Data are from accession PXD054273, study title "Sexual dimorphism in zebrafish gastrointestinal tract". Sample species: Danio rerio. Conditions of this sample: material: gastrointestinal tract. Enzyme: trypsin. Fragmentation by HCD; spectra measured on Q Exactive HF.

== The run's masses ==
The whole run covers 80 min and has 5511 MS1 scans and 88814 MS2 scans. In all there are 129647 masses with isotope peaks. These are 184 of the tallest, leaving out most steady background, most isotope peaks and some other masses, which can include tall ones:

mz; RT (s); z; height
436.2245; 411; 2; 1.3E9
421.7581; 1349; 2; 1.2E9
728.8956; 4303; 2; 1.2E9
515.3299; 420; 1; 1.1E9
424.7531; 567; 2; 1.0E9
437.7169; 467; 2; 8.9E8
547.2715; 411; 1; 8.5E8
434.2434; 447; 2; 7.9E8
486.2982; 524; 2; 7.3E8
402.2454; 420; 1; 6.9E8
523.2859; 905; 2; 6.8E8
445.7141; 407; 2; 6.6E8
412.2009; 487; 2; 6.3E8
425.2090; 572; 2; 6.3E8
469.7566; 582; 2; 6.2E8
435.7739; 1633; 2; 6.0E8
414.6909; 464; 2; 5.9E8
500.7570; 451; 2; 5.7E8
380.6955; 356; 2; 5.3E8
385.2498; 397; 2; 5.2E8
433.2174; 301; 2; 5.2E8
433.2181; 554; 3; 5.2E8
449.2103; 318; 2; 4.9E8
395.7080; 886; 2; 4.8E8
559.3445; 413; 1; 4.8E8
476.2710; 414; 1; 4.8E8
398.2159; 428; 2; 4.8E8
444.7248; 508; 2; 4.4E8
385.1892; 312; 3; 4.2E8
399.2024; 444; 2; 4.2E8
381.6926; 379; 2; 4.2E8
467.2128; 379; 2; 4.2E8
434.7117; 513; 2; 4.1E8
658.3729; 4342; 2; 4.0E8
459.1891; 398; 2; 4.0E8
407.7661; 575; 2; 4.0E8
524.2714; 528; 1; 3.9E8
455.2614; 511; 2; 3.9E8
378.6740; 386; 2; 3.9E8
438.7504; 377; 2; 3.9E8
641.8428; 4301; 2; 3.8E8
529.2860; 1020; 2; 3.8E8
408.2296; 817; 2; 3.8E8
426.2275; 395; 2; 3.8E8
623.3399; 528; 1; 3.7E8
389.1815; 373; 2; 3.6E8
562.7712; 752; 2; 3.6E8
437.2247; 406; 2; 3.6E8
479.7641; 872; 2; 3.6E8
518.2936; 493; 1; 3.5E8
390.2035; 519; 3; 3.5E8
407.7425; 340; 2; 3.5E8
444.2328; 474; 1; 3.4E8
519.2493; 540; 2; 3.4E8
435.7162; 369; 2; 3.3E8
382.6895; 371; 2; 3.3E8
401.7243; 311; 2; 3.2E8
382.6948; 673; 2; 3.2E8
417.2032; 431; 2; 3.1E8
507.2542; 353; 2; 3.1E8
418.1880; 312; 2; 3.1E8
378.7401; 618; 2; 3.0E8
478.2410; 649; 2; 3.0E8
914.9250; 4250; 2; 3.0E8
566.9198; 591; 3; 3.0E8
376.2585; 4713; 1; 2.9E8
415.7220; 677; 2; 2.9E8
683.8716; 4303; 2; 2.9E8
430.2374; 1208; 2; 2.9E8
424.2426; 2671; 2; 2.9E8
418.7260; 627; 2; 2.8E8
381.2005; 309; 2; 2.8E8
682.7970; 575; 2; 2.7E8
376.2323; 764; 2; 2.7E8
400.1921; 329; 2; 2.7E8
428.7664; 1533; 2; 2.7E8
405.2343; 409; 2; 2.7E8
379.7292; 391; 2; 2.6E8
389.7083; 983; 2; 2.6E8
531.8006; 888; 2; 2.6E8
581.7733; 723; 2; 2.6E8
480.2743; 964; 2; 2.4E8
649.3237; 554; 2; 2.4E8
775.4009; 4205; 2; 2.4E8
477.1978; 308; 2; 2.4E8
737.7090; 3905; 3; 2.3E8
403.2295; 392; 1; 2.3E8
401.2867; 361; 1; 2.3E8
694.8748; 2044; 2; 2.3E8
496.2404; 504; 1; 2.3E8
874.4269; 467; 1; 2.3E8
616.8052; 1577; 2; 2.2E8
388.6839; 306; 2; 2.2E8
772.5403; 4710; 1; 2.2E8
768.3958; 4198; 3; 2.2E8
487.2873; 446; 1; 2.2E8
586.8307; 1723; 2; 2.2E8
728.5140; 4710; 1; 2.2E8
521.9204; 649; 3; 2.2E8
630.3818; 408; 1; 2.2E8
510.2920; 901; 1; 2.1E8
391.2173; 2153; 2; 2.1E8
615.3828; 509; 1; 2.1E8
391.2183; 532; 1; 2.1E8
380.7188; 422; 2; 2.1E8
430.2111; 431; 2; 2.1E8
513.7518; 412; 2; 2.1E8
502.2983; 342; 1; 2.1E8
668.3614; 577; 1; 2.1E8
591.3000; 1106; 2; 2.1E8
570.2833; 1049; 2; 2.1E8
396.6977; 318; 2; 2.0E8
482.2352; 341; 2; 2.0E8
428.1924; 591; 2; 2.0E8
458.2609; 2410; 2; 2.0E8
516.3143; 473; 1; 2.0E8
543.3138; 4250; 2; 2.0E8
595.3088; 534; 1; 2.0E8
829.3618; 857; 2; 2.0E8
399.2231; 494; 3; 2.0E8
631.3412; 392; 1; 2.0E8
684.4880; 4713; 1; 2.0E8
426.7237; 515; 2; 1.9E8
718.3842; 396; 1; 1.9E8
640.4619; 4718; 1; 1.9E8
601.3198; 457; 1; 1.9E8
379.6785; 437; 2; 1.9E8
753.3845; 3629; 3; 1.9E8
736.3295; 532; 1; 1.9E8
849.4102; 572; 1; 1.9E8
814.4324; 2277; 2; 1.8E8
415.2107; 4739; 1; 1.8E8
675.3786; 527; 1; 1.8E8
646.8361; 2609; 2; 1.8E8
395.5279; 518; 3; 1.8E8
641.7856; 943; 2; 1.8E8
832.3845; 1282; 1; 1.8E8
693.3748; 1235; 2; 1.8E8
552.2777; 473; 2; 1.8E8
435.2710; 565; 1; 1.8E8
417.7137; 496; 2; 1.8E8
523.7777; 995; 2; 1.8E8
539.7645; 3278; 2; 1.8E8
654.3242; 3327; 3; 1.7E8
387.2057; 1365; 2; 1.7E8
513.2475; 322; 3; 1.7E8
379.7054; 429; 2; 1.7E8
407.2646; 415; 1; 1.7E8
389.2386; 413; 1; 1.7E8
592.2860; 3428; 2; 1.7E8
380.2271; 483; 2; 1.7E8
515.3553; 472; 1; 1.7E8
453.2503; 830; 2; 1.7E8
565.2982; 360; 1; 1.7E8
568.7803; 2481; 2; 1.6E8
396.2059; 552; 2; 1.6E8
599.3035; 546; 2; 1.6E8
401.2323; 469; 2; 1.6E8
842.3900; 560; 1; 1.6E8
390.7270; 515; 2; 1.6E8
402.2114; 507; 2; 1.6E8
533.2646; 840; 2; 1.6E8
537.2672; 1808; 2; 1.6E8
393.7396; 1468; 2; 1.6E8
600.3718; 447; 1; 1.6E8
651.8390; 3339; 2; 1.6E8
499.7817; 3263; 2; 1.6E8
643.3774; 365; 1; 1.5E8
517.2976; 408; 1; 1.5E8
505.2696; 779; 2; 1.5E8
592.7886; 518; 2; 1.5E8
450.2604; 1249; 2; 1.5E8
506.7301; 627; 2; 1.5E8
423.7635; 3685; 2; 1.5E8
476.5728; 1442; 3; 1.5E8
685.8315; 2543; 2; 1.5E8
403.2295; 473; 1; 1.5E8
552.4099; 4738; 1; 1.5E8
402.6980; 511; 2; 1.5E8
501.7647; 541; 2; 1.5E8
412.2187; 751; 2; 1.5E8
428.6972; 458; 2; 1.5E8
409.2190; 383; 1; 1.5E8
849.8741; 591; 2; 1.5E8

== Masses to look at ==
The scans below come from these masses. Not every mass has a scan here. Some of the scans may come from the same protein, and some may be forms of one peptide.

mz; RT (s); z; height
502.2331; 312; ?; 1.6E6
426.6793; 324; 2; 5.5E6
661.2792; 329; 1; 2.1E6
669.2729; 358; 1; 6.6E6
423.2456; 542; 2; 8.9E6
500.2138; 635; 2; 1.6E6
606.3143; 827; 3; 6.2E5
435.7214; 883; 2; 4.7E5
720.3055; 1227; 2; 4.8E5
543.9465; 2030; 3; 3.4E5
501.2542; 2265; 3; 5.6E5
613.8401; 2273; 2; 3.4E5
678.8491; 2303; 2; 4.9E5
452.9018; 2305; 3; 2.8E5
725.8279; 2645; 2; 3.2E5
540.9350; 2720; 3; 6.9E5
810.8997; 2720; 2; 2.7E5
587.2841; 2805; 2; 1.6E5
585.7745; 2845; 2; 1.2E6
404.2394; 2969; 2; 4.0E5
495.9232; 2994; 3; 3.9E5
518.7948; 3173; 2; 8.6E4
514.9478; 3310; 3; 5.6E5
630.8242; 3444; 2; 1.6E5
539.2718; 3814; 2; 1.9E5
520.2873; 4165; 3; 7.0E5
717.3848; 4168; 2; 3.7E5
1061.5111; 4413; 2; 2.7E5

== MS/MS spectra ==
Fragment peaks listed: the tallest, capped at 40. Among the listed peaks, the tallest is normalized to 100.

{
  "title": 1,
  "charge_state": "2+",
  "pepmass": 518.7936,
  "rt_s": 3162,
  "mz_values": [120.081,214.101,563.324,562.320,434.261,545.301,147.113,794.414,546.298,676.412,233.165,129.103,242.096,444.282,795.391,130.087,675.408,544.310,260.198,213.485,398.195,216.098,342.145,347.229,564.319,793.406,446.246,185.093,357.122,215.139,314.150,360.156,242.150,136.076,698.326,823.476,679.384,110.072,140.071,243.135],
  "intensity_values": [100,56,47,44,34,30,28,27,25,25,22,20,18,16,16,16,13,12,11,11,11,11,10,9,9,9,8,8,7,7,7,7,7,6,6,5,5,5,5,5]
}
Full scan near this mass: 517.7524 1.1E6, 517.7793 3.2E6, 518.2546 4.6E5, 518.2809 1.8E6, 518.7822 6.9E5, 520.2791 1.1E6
What each peak is: -
Peptide matches: no confident match

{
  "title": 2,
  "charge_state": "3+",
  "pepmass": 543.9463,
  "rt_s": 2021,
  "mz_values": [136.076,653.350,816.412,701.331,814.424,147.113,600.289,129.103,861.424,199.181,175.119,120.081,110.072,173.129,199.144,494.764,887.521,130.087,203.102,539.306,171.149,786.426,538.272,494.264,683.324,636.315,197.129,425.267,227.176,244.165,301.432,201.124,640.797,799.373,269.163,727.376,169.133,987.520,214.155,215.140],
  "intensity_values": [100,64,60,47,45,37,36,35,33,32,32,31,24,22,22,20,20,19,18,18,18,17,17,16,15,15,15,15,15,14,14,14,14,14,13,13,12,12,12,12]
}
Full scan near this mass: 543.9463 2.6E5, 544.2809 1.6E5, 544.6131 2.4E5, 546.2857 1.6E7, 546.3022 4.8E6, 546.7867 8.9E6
What each peak is: imm. H at 110.072; imm. Y at 136.076; y1 at 175.119; int TL-H2O at 197.129; int TL at 215.140; y3 at 425.267; precursor-NH3+++ at 538.272; y4 at 539.306; b4 at 600.289; y5-NH3 at 636.315; y5 at 653.350; b5-H2O at 683.324; b5 at 701.331; a6 at 786.426; b6 at 814.424; y6 at 816.412
Peptide matches:
1. RQWETLYNNHIR (secure)
From: Ubiquitin-like modifier-activating enzyme 1 (uba7, A0ACD6B740)

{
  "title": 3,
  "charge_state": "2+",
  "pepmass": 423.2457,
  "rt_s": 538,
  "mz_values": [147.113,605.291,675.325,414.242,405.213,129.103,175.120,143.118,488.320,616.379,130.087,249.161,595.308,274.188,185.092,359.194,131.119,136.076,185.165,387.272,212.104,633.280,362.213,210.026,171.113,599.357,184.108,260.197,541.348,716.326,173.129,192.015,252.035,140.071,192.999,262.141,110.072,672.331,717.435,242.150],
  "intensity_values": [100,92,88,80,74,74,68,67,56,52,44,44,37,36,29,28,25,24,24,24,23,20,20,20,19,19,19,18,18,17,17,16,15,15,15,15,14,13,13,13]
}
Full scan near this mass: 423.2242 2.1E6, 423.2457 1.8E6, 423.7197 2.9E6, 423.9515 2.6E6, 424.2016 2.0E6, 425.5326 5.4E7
What each peak is: y1 at 175.120; b2-H2O at 212.104; y2 at 274.188; y3 at 387.272; precursor-H2O++ at 414.242; y4 at 488.320; y5-NH3 at 599.357; y5 at 616.379
Peptide matches:
1. QTQTIVR (secure)
From: Synaptogyrin (syngr2a, A1L1F7)

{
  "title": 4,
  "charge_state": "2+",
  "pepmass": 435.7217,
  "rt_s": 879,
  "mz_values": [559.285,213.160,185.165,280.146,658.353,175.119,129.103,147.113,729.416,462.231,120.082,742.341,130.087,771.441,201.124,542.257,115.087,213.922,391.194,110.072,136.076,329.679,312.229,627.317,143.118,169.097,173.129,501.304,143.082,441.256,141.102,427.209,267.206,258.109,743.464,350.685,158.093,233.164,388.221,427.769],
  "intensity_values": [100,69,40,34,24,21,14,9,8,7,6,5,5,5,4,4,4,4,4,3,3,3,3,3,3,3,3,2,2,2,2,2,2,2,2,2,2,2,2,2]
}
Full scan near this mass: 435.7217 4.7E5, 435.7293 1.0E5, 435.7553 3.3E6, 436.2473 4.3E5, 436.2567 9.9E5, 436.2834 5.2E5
What each peak is: imm. F at 120.082; y1-H2O at 129.103; y1-NH3 at 130.087; y1 at 147.113; b3 at 391.194; precursor-NH3++ at 427.209; y4-H2O at 462.231; y5 at 627.317; y6 at 742.341
Peptide matches:
1. KDFEGFK (probable)
From: UTP--glucose-1-phosphate uridylyltransferase (ugp2a, A0A8M2B230)
Looks chimeric with: VLVPATDR/2 at m/z 435.76, with y1 at 175.119; b2 at 213.160; b3 at 312.229; y5 at 559.285; y6 at 658.353; y7 at 771.441

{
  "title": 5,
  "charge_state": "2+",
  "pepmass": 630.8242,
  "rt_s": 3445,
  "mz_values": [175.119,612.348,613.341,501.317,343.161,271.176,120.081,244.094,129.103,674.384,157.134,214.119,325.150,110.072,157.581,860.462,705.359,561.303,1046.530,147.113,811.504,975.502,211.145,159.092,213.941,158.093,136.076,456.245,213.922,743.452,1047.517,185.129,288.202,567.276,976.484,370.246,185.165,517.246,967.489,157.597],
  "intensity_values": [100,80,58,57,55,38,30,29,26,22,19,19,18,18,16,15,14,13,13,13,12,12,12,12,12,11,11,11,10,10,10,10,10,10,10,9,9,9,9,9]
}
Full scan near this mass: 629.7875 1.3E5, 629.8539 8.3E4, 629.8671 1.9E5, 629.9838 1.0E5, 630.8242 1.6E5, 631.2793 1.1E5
What each peak is: y1-NH3 at 158.093; imm. W at 159.092; y1 at 175.119; b2 at 214.119; y5 at 561.303; y6 at 674.384; y7 at 860.462; y8 at 975.502; y9 at 1046.530
Peptide matches:
1. VNADWLEGTVR at M+1 (secure)
From: Neutrophil cytosol factor 4 (ncf4, Q1LUW2)

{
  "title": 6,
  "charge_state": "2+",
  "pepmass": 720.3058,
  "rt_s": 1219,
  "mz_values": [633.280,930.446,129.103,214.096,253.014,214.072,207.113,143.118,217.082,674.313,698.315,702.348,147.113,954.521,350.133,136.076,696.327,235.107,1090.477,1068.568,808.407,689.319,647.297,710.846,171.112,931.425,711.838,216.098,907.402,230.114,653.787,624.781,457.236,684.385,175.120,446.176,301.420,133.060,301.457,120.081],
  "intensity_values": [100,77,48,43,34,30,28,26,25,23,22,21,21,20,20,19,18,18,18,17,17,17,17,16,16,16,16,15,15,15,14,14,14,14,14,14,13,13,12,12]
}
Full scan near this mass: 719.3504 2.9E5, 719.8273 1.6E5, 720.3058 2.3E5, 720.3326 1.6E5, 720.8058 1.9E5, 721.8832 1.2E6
What each peak is: imm. Y at 136.076; y1 at 175.120; a2 at 207.113; b2 at 235.107; b3 at 350.133; y5 at 633.280; y8 at 930.446; y9 at 1090.477
Peptide matches:
1. AYDC[+57.0215]PTVPNC[+57.0215]SR (probable)
From: Ovomucoid (spink2.4, A0A0R4IN12)

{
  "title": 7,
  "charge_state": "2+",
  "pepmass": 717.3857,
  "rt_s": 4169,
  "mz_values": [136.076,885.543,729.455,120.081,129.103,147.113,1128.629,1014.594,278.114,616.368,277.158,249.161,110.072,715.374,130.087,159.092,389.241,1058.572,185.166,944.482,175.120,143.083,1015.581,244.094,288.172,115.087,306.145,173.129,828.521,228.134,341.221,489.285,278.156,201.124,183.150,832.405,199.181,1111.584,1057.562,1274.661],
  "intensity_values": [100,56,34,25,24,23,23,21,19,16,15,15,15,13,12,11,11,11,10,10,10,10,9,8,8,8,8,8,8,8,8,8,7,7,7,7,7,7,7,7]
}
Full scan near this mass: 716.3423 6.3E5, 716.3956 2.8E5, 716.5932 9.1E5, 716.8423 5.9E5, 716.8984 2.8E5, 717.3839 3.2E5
What each peak is: a2 at 115.087; y1-H2O at 129.103; y1-NH3 at 130.087; imm. Y at 136.076; b2 at 143.083; y1 at 147.113; int IN at 228.134; int NE at 244.094; int YN at 278.114; b3 at 306.145; int INL at 341.221; y3 at 389.241; y5 at 616.368; y6 at 729.455; y7 at 828.521; y8 at 885.543; y9 at 1014.594; y10 at 1128.629; y11-NH3 at 1274.661
Peptide matches:
1. AAYNEGVINLLEK (secure)
From: Phosphatidylinositol-binding clathrin assembly protein (si:ch211-200p22.4, A0AB32TVT4)

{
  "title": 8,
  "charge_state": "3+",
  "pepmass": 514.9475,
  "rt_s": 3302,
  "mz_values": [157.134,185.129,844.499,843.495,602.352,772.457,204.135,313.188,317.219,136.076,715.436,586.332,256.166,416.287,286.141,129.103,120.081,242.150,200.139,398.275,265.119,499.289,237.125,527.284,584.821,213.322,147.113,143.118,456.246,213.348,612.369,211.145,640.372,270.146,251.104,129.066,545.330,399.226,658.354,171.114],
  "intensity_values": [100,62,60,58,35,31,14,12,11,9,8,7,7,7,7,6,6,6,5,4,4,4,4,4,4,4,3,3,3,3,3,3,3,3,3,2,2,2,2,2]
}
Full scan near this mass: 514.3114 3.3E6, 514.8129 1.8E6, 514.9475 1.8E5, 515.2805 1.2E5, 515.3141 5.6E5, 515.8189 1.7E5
What each peak is: imm. F at 120.081; a2 at 200.139; y9-H2O++ at 527.284; y10++ at 584.821; y5 at 586.332; y11++ at 658.354
Peptide matches:
1. NLFPDKEIPNSLR (favoured)
From: Eukaryotic translation initiation factor 3 subunit E-A (eif3ea, Q6DRI1), if the peptide is right

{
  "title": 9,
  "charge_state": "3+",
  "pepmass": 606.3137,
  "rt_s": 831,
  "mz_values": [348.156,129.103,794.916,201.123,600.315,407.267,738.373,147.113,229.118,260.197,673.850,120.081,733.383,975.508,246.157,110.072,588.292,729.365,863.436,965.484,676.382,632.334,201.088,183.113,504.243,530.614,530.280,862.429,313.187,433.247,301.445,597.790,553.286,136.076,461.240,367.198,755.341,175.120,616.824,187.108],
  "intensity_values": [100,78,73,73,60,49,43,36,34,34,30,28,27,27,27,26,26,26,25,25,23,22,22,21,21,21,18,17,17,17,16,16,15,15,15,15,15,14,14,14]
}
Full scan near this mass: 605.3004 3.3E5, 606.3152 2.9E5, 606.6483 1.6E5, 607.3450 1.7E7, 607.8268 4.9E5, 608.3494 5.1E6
What each peak is: y1 at 175.120; int EA at 201.088; a2 at 201.123; b2 at 229.118; y2 at 246.157; y6++ at 367.198; y4 at 504.243; y13+++ at 530.280; y13+++ isotope at 530.614; precursor-H2O+++ at 600.315; y10++ at 616.824; y5 at 632.334; y11++ at 673.850; y12-H2O++ at 729.365; y6 at 733.383; y12++ at 738.373; y13++ at 794.916; y8 at 975.508
Peptide matches:
1. EVIENKEEITKEEAR (secure)
From: Proteasome subunit beta (psmb4, A8E7N8)

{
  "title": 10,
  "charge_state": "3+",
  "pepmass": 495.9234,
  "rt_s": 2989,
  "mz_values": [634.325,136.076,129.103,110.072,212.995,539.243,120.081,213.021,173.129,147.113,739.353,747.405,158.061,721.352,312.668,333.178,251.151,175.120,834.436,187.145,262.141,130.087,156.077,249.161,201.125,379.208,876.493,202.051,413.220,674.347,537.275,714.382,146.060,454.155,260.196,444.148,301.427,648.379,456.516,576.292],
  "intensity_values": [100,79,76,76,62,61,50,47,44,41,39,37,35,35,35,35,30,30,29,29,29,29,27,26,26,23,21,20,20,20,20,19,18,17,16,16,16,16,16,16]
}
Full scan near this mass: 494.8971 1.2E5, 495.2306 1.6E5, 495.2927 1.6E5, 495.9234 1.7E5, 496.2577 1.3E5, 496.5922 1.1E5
What each peak is: imm. H at 110.072; y1-H2O at 129.103; y1-NH3 at 130.087; y1 at 147.113; int IS-CO at 173.129; int IS at 201.125; b2 at 251.151; y2 at 262.141; y3 at 333.178; b3 at 379.208; b4 at 539.243; y6 at 634.325; b6-H2O at 721.352; b6 at 739.353; y7 at 747.405; y8 at 834.436
Peptide matches:
1. IHQC[+57.0215]ISIGMLADK (secure)
From: Eukaryotic translation initiation factor 3 subunit E-A (eif3ea, Q6DRI1)

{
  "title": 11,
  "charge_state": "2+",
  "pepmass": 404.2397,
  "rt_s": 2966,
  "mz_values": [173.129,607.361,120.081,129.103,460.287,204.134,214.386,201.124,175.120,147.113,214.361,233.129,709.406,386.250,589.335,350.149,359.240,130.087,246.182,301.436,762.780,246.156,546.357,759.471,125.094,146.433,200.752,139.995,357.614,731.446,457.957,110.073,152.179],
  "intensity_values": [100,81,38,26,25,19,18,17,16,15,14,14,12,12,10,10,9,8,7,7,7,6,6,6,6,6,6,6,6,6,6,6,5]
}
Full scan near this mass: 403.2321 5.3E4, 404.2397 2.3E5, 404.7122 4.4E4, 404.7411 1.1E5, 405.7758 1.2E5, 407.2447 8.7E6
What each peak is: imm. F at 120.081; a2 at 173.129; y1 at 175.120; b2 at 201.124; y2 at 246.156; y3 at 359.240; y4 at 460.287; y5 at 607.361
Peptide matches:
1. SLFTLAR (probable)
From: Vacuolar protein sorting-associated protein 4B isoform X1 (vps4b, A0AC58GK36)

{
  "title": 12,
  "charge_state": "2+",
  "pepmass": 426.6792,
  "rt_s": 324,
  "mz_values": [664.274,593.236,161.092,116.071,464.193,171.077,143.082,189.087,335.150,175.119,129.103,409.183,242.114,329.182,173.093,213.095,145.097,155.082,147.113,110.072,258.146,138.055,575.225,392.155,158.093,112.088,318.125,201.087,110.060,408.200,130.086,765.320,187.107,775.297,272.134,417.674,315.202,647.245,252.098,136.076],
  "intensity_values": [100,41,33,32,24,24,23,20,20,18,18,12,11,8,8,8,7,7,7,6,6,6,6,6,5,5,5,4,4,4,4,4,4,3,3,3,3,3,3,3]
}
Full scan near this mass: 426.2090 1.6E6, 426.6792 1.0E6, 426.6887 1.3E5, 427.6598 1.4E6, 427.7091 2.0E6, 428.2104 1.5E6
What each peak is: imm. R-NH3 at 112.088; int TA-CO at 145.097; int TA-H2O at 155.082; y1-NH3 at 158.093; a2 at 161.092; b2-H2O at 171.077; int TA at 173.093; y1 at 175.119; b2 at 189.087; int AE at 201.087; b3-H2O at 242.114; y2-NH3 at 318.125; y2 at 335.150; precursor-H2O++ at 417.674; y3 at 464.193; y4-H2O at 575.225; y4 at 593.236; y5-NH3 at 647.245; y5 at 664.274; y6 at 765.320
Peptide matches:
1. STAEEC[+57.0215]R (secure)
From: Lysosome-associated membrane glycoprotein 1a isoform X1 (lamp1a, A0AC58GLP8)

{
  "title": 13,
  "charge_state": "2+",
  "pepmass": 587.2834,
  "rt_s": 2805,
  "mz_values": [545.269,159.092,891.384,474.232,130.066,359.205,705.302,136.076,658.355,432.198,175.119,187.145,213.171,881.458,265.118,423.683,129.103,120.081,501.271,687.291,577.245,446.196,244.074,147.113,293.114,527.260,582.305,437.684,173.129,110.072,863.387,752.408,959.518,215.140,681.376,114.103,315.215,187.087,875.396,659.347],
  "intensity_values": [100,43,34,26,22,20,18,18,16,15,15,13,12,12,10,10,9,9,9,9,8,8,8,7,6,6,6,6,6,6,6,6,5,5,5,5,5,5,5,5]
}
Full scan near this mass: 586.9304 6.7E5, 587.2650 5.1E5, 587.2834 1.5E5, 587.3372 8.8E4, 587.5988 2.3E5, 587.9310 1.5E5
What each peak is: imm. Y at 136.076; y1 at 175.119; a2 at 265.118; b2 at 293.114; y4 at 582.305; y5 at 681.376; y6 at 752.408; y7 at 881.458
Peptide matches:
1. YEEAVMYIR (secure)
From: Protein tyrosine phosphatase 4A2b (ptp4a2b, Q5U3R3)

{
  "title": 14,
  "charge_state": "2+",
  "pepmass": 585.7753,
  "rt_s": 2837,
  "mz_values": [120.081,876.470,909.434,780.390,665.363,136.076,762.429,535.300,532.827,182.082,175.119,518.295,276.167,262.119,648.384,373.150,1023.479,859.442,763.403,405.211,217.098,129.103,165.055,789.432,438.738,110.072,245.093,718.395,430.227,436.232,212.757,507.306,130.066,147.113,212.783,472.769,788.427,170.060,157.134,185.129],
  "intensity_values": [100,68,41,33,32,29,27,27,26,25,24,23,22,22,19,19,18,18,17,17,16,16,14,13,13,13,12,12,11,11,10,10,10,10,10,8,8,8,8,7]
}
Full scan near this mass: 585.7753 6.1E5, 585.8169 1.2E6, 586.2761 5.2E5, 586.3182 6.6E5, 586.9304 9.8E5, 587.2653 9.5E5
What each peak is: imm. F at 120.081; y1 at 175.119; b2-NH3 at 245.093; b2 at 262.119; y2 at 276.167; b3-H2O at 373.150; y3 at 405.211; y4 at 518.295; y5 at 665.363; y6 at 780.390; y7 at 909.434; y8 at 1023.479
Peptide matches:
1. FNEDFIETR (secure)
From: Sorting nexin 7 (snx7, A0A0R4IBS8)

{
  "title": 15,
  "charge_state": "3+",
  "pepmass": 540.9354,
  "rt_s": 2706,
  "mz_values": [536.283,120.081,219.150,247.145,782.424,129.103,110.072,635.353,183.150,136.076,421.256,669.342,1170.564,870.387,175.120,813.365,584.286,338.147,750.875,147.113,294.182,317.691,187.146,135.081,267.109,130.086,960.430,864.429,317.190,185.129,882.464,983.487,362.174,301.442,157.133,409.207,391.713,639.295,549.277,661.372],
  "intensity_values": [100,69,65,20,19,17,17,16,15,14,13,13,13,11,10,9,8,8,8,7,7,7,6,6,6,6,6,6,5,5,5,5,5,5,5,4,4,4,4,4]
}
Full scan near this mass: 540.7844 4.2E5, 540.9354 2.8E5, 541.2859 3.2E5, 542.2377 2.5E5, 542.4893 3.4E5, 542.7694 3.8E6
What each peak is: imm. H at 110.072; imm. F at 120.081; y1-H2O at 129.103; y1-NH3 at 130.086; y1 at 147.113; a2 at 157.133; b2 at 185.129; y2 at 294.182; int AEH at 338.147; y3 at 409.207; y5 at 639.295; b6 at 661.372; y7 at 813.365; y8 at 960.430; y10 at 1170.564
Peptide matches:
1. IAEHPIFSSTEDFK (secure)
From: Sorting nexin 7 (snx7, A0A0R4IBS8)

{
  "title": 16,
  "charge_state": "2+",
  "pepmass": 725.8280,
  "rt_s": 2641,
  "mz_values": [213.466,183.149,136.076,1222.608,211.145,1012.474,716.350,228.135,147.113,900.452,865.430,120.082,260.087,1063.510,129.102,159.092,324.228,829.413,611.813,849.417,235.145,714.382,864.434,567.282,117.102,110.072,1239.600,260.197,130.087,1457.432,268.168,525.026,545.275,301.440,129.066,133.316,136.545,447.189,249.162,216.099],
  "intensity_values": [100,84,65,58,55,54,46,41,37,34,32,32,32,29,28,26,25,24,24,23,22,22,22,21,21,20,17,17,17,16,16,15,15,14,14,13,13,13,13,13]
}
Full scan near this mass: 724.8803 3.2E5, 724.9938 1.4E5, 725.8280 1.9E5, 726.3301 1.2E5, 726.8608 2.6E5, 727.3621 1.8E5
What each peak is: b2 at 129.066; y1-H2O at 129.102; y1-NH3 at 130.087; imm. Y at 136.076; y1 at 147.113; b3 at 216.099; int SGD at 260.087; y2 at 260.197; y5 at 714.382; y6 at 829.413; y7 at 900.452; y8 at 1063.510
Peptide matches:
1. GASGDYADYQYLK (secure)
From: Proteasome subunit beta (psmb4, A8E7N8)

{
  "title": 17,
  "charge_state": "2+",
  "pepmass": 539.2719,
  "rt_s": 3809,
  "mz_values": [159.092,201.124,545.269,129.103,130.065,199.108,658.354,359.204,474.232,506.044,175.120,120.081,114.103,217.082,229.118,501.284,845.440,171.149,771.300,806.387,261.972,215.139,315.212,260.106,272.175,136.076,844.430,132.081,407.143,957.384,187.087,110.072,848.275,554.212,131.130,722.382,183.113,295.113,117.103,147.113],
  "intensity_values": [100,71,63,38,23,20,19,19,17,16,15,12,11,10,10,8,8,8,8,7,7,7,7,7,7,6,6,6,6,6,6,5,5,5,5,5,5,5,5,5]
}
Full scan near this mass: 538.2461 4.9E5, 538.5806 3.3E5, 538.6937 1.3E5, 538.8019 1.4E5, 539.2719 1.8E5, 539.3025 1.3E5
What each peak is: y1-H2O at 129.103; y1 at 147.113; imm. W at 159.092; y6 at 806.387
Peptide matches:
1. TGIAWWTDK (probable)
From: Cell cycle control protein (tmem30aa, F1QEI3)

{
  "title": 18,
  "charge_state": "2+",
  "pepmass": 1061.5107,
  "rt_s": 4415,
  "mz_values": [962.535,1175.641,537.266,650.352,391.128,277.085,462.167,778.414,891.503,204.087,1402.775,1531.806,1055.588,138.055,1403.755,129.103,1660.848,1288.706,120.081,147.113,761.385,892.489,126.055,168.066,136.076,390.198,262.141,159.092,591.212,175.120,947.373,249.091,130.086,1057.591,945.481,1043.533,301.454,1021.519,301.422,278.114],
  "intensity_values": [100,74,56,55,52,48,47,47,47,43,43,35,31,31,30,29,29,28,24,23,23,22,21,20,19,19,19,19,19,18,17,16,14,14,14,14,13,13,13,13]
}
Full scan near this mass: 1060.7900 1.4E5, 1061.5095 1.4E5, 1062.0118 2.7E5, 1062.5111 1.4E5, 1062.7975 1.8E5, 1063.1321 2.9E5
What each peak is: imm. F at 120.081; y1-H2O at 129.103; y1-NH3 at 130.086; y1 at 147.113; a2 at 249.091; y2 at 262.141; b2 at 277.085; y3 at 390.198; b3 at 391.128; b4 at 462.167; y4 at 537.266; b5 at 591.212; y5 at 650.352; y6-NH3 at 761.385; y6 at 778.414; y7 at 891.503; b8 at 947.373; y8 at 962.535; y10 at 1175.641; y11 at 1288.706; y12 at 1402.775; y13 at 1531.806; y14 at 1660.848
Peptide matches:
1. M[+15.9949]ENAEENLNVALQLFQDK (secure)
From: glutathione transferase (gstt1b, Q6PH41)

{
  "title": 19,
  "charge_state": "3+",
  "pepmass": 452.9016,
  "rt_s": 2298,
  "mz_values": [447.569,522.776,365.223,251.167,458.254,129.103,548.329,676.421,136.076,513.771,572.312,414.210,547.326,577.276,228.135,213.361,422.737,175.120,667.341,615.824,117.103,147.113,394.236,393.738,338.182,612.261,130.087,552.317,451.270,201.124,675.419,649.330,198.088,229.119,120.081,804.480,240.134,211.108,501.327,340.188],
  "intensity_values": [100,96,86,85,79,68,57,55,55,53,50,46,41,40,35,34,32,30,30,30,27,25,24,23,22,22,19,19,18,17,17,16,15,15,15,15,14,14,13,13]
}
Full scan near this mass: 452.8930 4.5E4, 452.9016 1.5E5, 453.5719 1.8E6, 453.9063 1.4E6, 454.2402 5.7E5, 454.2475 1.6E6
What each peak is: imm. Y at 136.076; y1 at 175.120; y2 at 338.182; b3 at 414.210; y3 at 451.270; y4 at 552.317; b4 at 577.276; y5-H2O at 649.330; y5 at 667.341
Peptide matches:
1. RQEYLDTLYR (secure)
From: Eukaryotic translation initiation factor 3 subunit E-A (eif3ea, Q6DRI1) (or a close relative)

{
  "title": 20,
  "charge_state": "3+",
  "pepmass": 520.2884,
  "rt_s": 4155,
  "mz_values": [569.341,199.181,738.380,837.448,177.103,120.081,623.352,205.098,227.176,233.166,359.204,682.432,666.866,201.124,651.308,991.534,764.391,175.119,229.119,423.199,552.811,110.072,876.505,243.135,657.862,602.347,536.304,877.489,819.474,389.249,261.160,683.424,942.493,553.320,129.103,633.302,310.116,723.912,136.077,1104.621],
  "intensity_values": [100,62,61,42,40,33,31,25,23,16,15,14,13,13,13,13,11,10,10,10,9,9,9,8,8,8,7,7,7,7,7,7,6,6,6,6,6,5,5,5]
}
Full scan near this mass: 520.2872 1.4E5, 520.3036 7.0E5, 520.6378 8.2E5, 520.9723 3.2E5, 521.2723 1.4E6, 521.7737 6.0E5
What each peak is: imm. H at 110.072; imm. F at 120.081; y1-H2O at 129.103; y3-H2O++ at 177.103; a2 at 233.166; b2 at 261.160; y7-H2O at 837.448; y8 at 942.493
Peptide matches:
1. IFLTAASEELISHK (uncertain)
From: Sorting nexin 7 (snx7, A0A0R4IBS8), if the peptide is right
Looks chimeric with: LLEVIDGHIPLPSR/3 at m/z 520.30, with y1 at 175.119; b2 at 227.176; y3 at 359.204; y5 at 569.341; y8 at 876.505; y9 at 991.534; y10 at 1104.621

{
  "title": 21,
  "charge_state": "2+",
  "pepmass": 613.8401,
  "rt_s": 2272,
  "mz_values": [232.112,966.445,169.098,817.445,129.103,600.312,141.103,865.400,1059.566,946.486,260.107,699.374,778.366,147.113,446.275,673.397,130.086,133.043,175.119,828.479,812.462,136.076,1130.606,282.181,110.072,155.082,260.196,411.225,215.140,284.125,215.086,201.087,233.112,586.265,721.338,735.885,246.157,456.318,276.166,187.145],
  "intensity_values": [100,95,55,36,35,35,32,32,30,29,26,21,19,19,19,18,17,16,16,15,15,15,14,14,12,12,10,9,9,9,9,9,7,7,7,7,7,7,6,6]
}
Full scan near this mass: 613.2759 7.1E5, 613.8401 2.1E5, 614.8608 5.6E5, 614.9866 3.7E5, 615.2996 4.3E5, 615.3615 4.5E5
What each peak is: y1 at 175.119; b2 at 201.087; y2 at 246.157; b3-H2O at 284.125; y6 at 600.312; y7 at 699.374; y8 at 812.462
Peptide matches:
1. AETLLVPADAAR (probable)
From: Synaptogyrin (syngr2a, A1L1F7)

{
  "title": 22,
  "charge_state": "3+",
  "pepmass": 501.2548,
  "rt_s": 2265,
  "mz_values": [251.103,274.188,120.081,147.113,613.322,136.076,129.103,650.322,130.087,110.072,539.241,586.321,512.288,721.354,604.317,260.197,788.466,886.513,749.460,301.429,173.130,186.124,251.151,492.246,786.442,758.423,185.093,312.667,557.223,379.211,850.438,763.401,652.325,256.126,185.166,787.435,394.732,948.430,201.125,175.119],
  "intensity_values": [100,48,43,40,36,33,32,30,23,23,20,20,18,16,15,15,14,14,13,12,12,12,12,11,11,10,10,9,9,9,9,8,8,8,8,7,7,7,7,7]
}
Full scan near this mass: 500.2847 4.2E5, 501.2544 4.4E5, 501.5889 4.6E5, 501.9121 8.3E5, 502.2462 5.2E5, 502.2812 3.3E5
Against scan 10, this peptide measures about 15.99 Da heavier. Shared peaks include scan 10's b2, b3, b4 and y1. Moved by the same mass: scan 10's y6 to 650.322, y7 to 763.401, y8 to 850.438.
What each peak is: imm. H at 110.072; y1-H2O at 129.103; y1-NH3 at 130.087; y1 at 147.113; b2 at 251.151; b3 at 379.211; b4 at 539.241; y6-CH4SO at 586.321; y6 at 650.322; b5 at 652.325; b6-H2O at 721.354; y7 at 763.401; y8-CH4SO at 786.442; y8 at 850.438
Peptide matches:
1. IHQC[+57.0215]ISIGM[+15.9949]LADK (secure)
From: Eukaryotic translation initiation factor 3 subunit E-A (eif3ea, Q6DRI1)

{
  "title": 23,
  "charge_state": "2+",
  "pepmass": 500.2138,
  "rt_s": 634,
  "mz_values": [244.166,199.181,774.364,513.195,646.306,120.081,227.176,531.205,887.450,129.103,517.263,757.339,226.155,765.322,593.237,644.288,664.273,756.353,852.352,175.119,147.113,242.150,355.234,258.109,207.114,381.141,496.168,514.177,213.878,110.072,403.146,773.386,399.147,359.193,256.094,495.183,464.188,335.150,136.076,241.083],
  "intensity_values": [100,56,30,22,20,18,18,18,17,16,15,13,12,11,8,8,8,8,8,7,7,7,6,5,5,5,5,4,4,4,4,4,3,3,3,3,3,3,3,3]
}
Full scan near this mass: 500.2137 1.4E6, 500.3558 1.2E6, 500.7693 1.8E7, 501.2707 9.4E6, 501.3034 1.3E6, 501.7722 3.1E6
Compared with scan 12, this peptide measures about 147.07 Da heavier. Recurring here: scan 12's y1, y2, y3, y4, y5 and y6.
What each peak is: imm. F at 120.081; y1 at 175.119; a2 at 207.114; y2 at 335.150; y3 at 464.188; y4 at 593.237; y5 at 664.273; y6 at 765.322; y7 at 852.352
Peptide matches:
1. FSTAEEC[+57.0215]R (probable)
From: Lysosome-associated membrane glycoprotein 1a isoform X1 (lamp1a, A0AC58GLP8)

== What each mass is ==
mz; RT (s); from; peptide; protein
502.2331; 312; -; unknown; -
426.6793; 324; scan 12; STAEEC[+57.0215]R; lamp1a
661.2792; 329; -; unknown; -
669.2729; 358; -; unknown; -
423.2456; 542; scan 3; QTQTIVR; syngr2a
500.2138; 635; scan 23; FSTAEEC[+57.0215]R; lamp1a
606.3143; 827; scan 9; EVIENKEEITKEEAR; psmb4
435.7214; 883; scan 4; KDFEGFK; ugp2a
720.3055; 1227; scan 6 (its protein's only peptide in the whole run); AYDC[+57.0215]PTVPNC[+57.0215]SR; spink2.4 (rests on one peptide)
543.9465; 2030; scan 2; RQWETLYNNHIR; uba7
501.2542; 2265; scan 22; IHQC[+57.0215]ISIGM[+15.9949]LADK; eif3ea
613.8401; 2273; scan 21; AETLLVPADAAR; syngr2a
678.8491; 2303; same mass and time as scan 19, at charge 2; RQEYLDTLYR; eif3ea (or a close relative)
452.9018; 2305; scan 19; RQEYLDTLYR; eif3ea (or a close relative)
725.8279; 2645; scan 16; GASGDYADYQYLK; psmb4
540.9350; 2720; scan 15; IAEHPIFSSTEDFK; snx7
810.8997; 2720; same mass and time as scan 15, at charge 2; IAEHPIFSSTEDFK; snx7
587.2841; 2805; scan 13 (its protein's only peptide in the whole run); YEEAVMYIR; ptp4a2b (rests on one peptide)
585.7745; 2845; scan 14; FNEDFIETR; snx7
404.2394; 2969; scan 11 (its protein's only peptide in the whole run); SLFTLAR; vps4b (rests on one peptide)
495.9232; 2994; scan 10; IHQC[+57.0215]ISIGMLADK; eif3ea
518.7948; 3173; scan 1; unknown; -
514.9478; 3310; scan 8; NLFPDKEIPNSLR (uncertain); eif3ea, if the peptide is right
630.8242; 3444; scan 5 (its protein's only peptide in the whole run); VNADWLEGTVR at M+1; ncf4 (rests on one peptide)
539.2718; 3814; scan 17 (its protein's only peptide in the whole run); TGIAWWTDK; tmem30aa (rests on one peptide)
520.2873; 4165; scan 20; IFLTAASEELISHK (uncertain); snx7, if the peptide is right
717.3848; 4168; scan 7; AAYNEGVINLLEK; si:ch211-200p22.4
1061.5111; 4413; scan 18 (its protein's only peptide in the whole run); M[+15.9949]ENAEENLNVALQLFQDK; gstt1b (rests on one peptide)

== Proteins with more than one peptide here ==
- Scans 3 and 21: 2 peptides of Synaptogyrin (syngr2a, A1L1F7). These scans cover residues 23-29 and 135-146 of its 224 residues.
- Scans 9 and 16: 2 peptides of Proteasome subunit beta (psmb4, A8E7N8). These scans cover residues 89-101 and 189-203 of its 256 residues.
- Scans 10, 19 and 22: 2 peptides of Eukaryotic translation initiation factor 3 subunit E-A (eif3ea, Q6DRI1). These scans cover residues 125-134 and 348-360 of its 446 residues. 1 of the peptides could also come from a close relative. Scan 8 may belong here too.
- Scans 12 and 23: 2 peptides of Lysosome-associated membrane glycoprotein 1a isoform X1 (lamp1a, A0AC58GLP8). These scans cover residues 363-370 of its 411 residues.
- Scans 14 and 15: 2 peptides of Sorting nexin 7 (snx7, A0A0R4IBS8). These scans cover residues 157-165 and 176-189 of its 469 residues. Scan 20 may belong here too.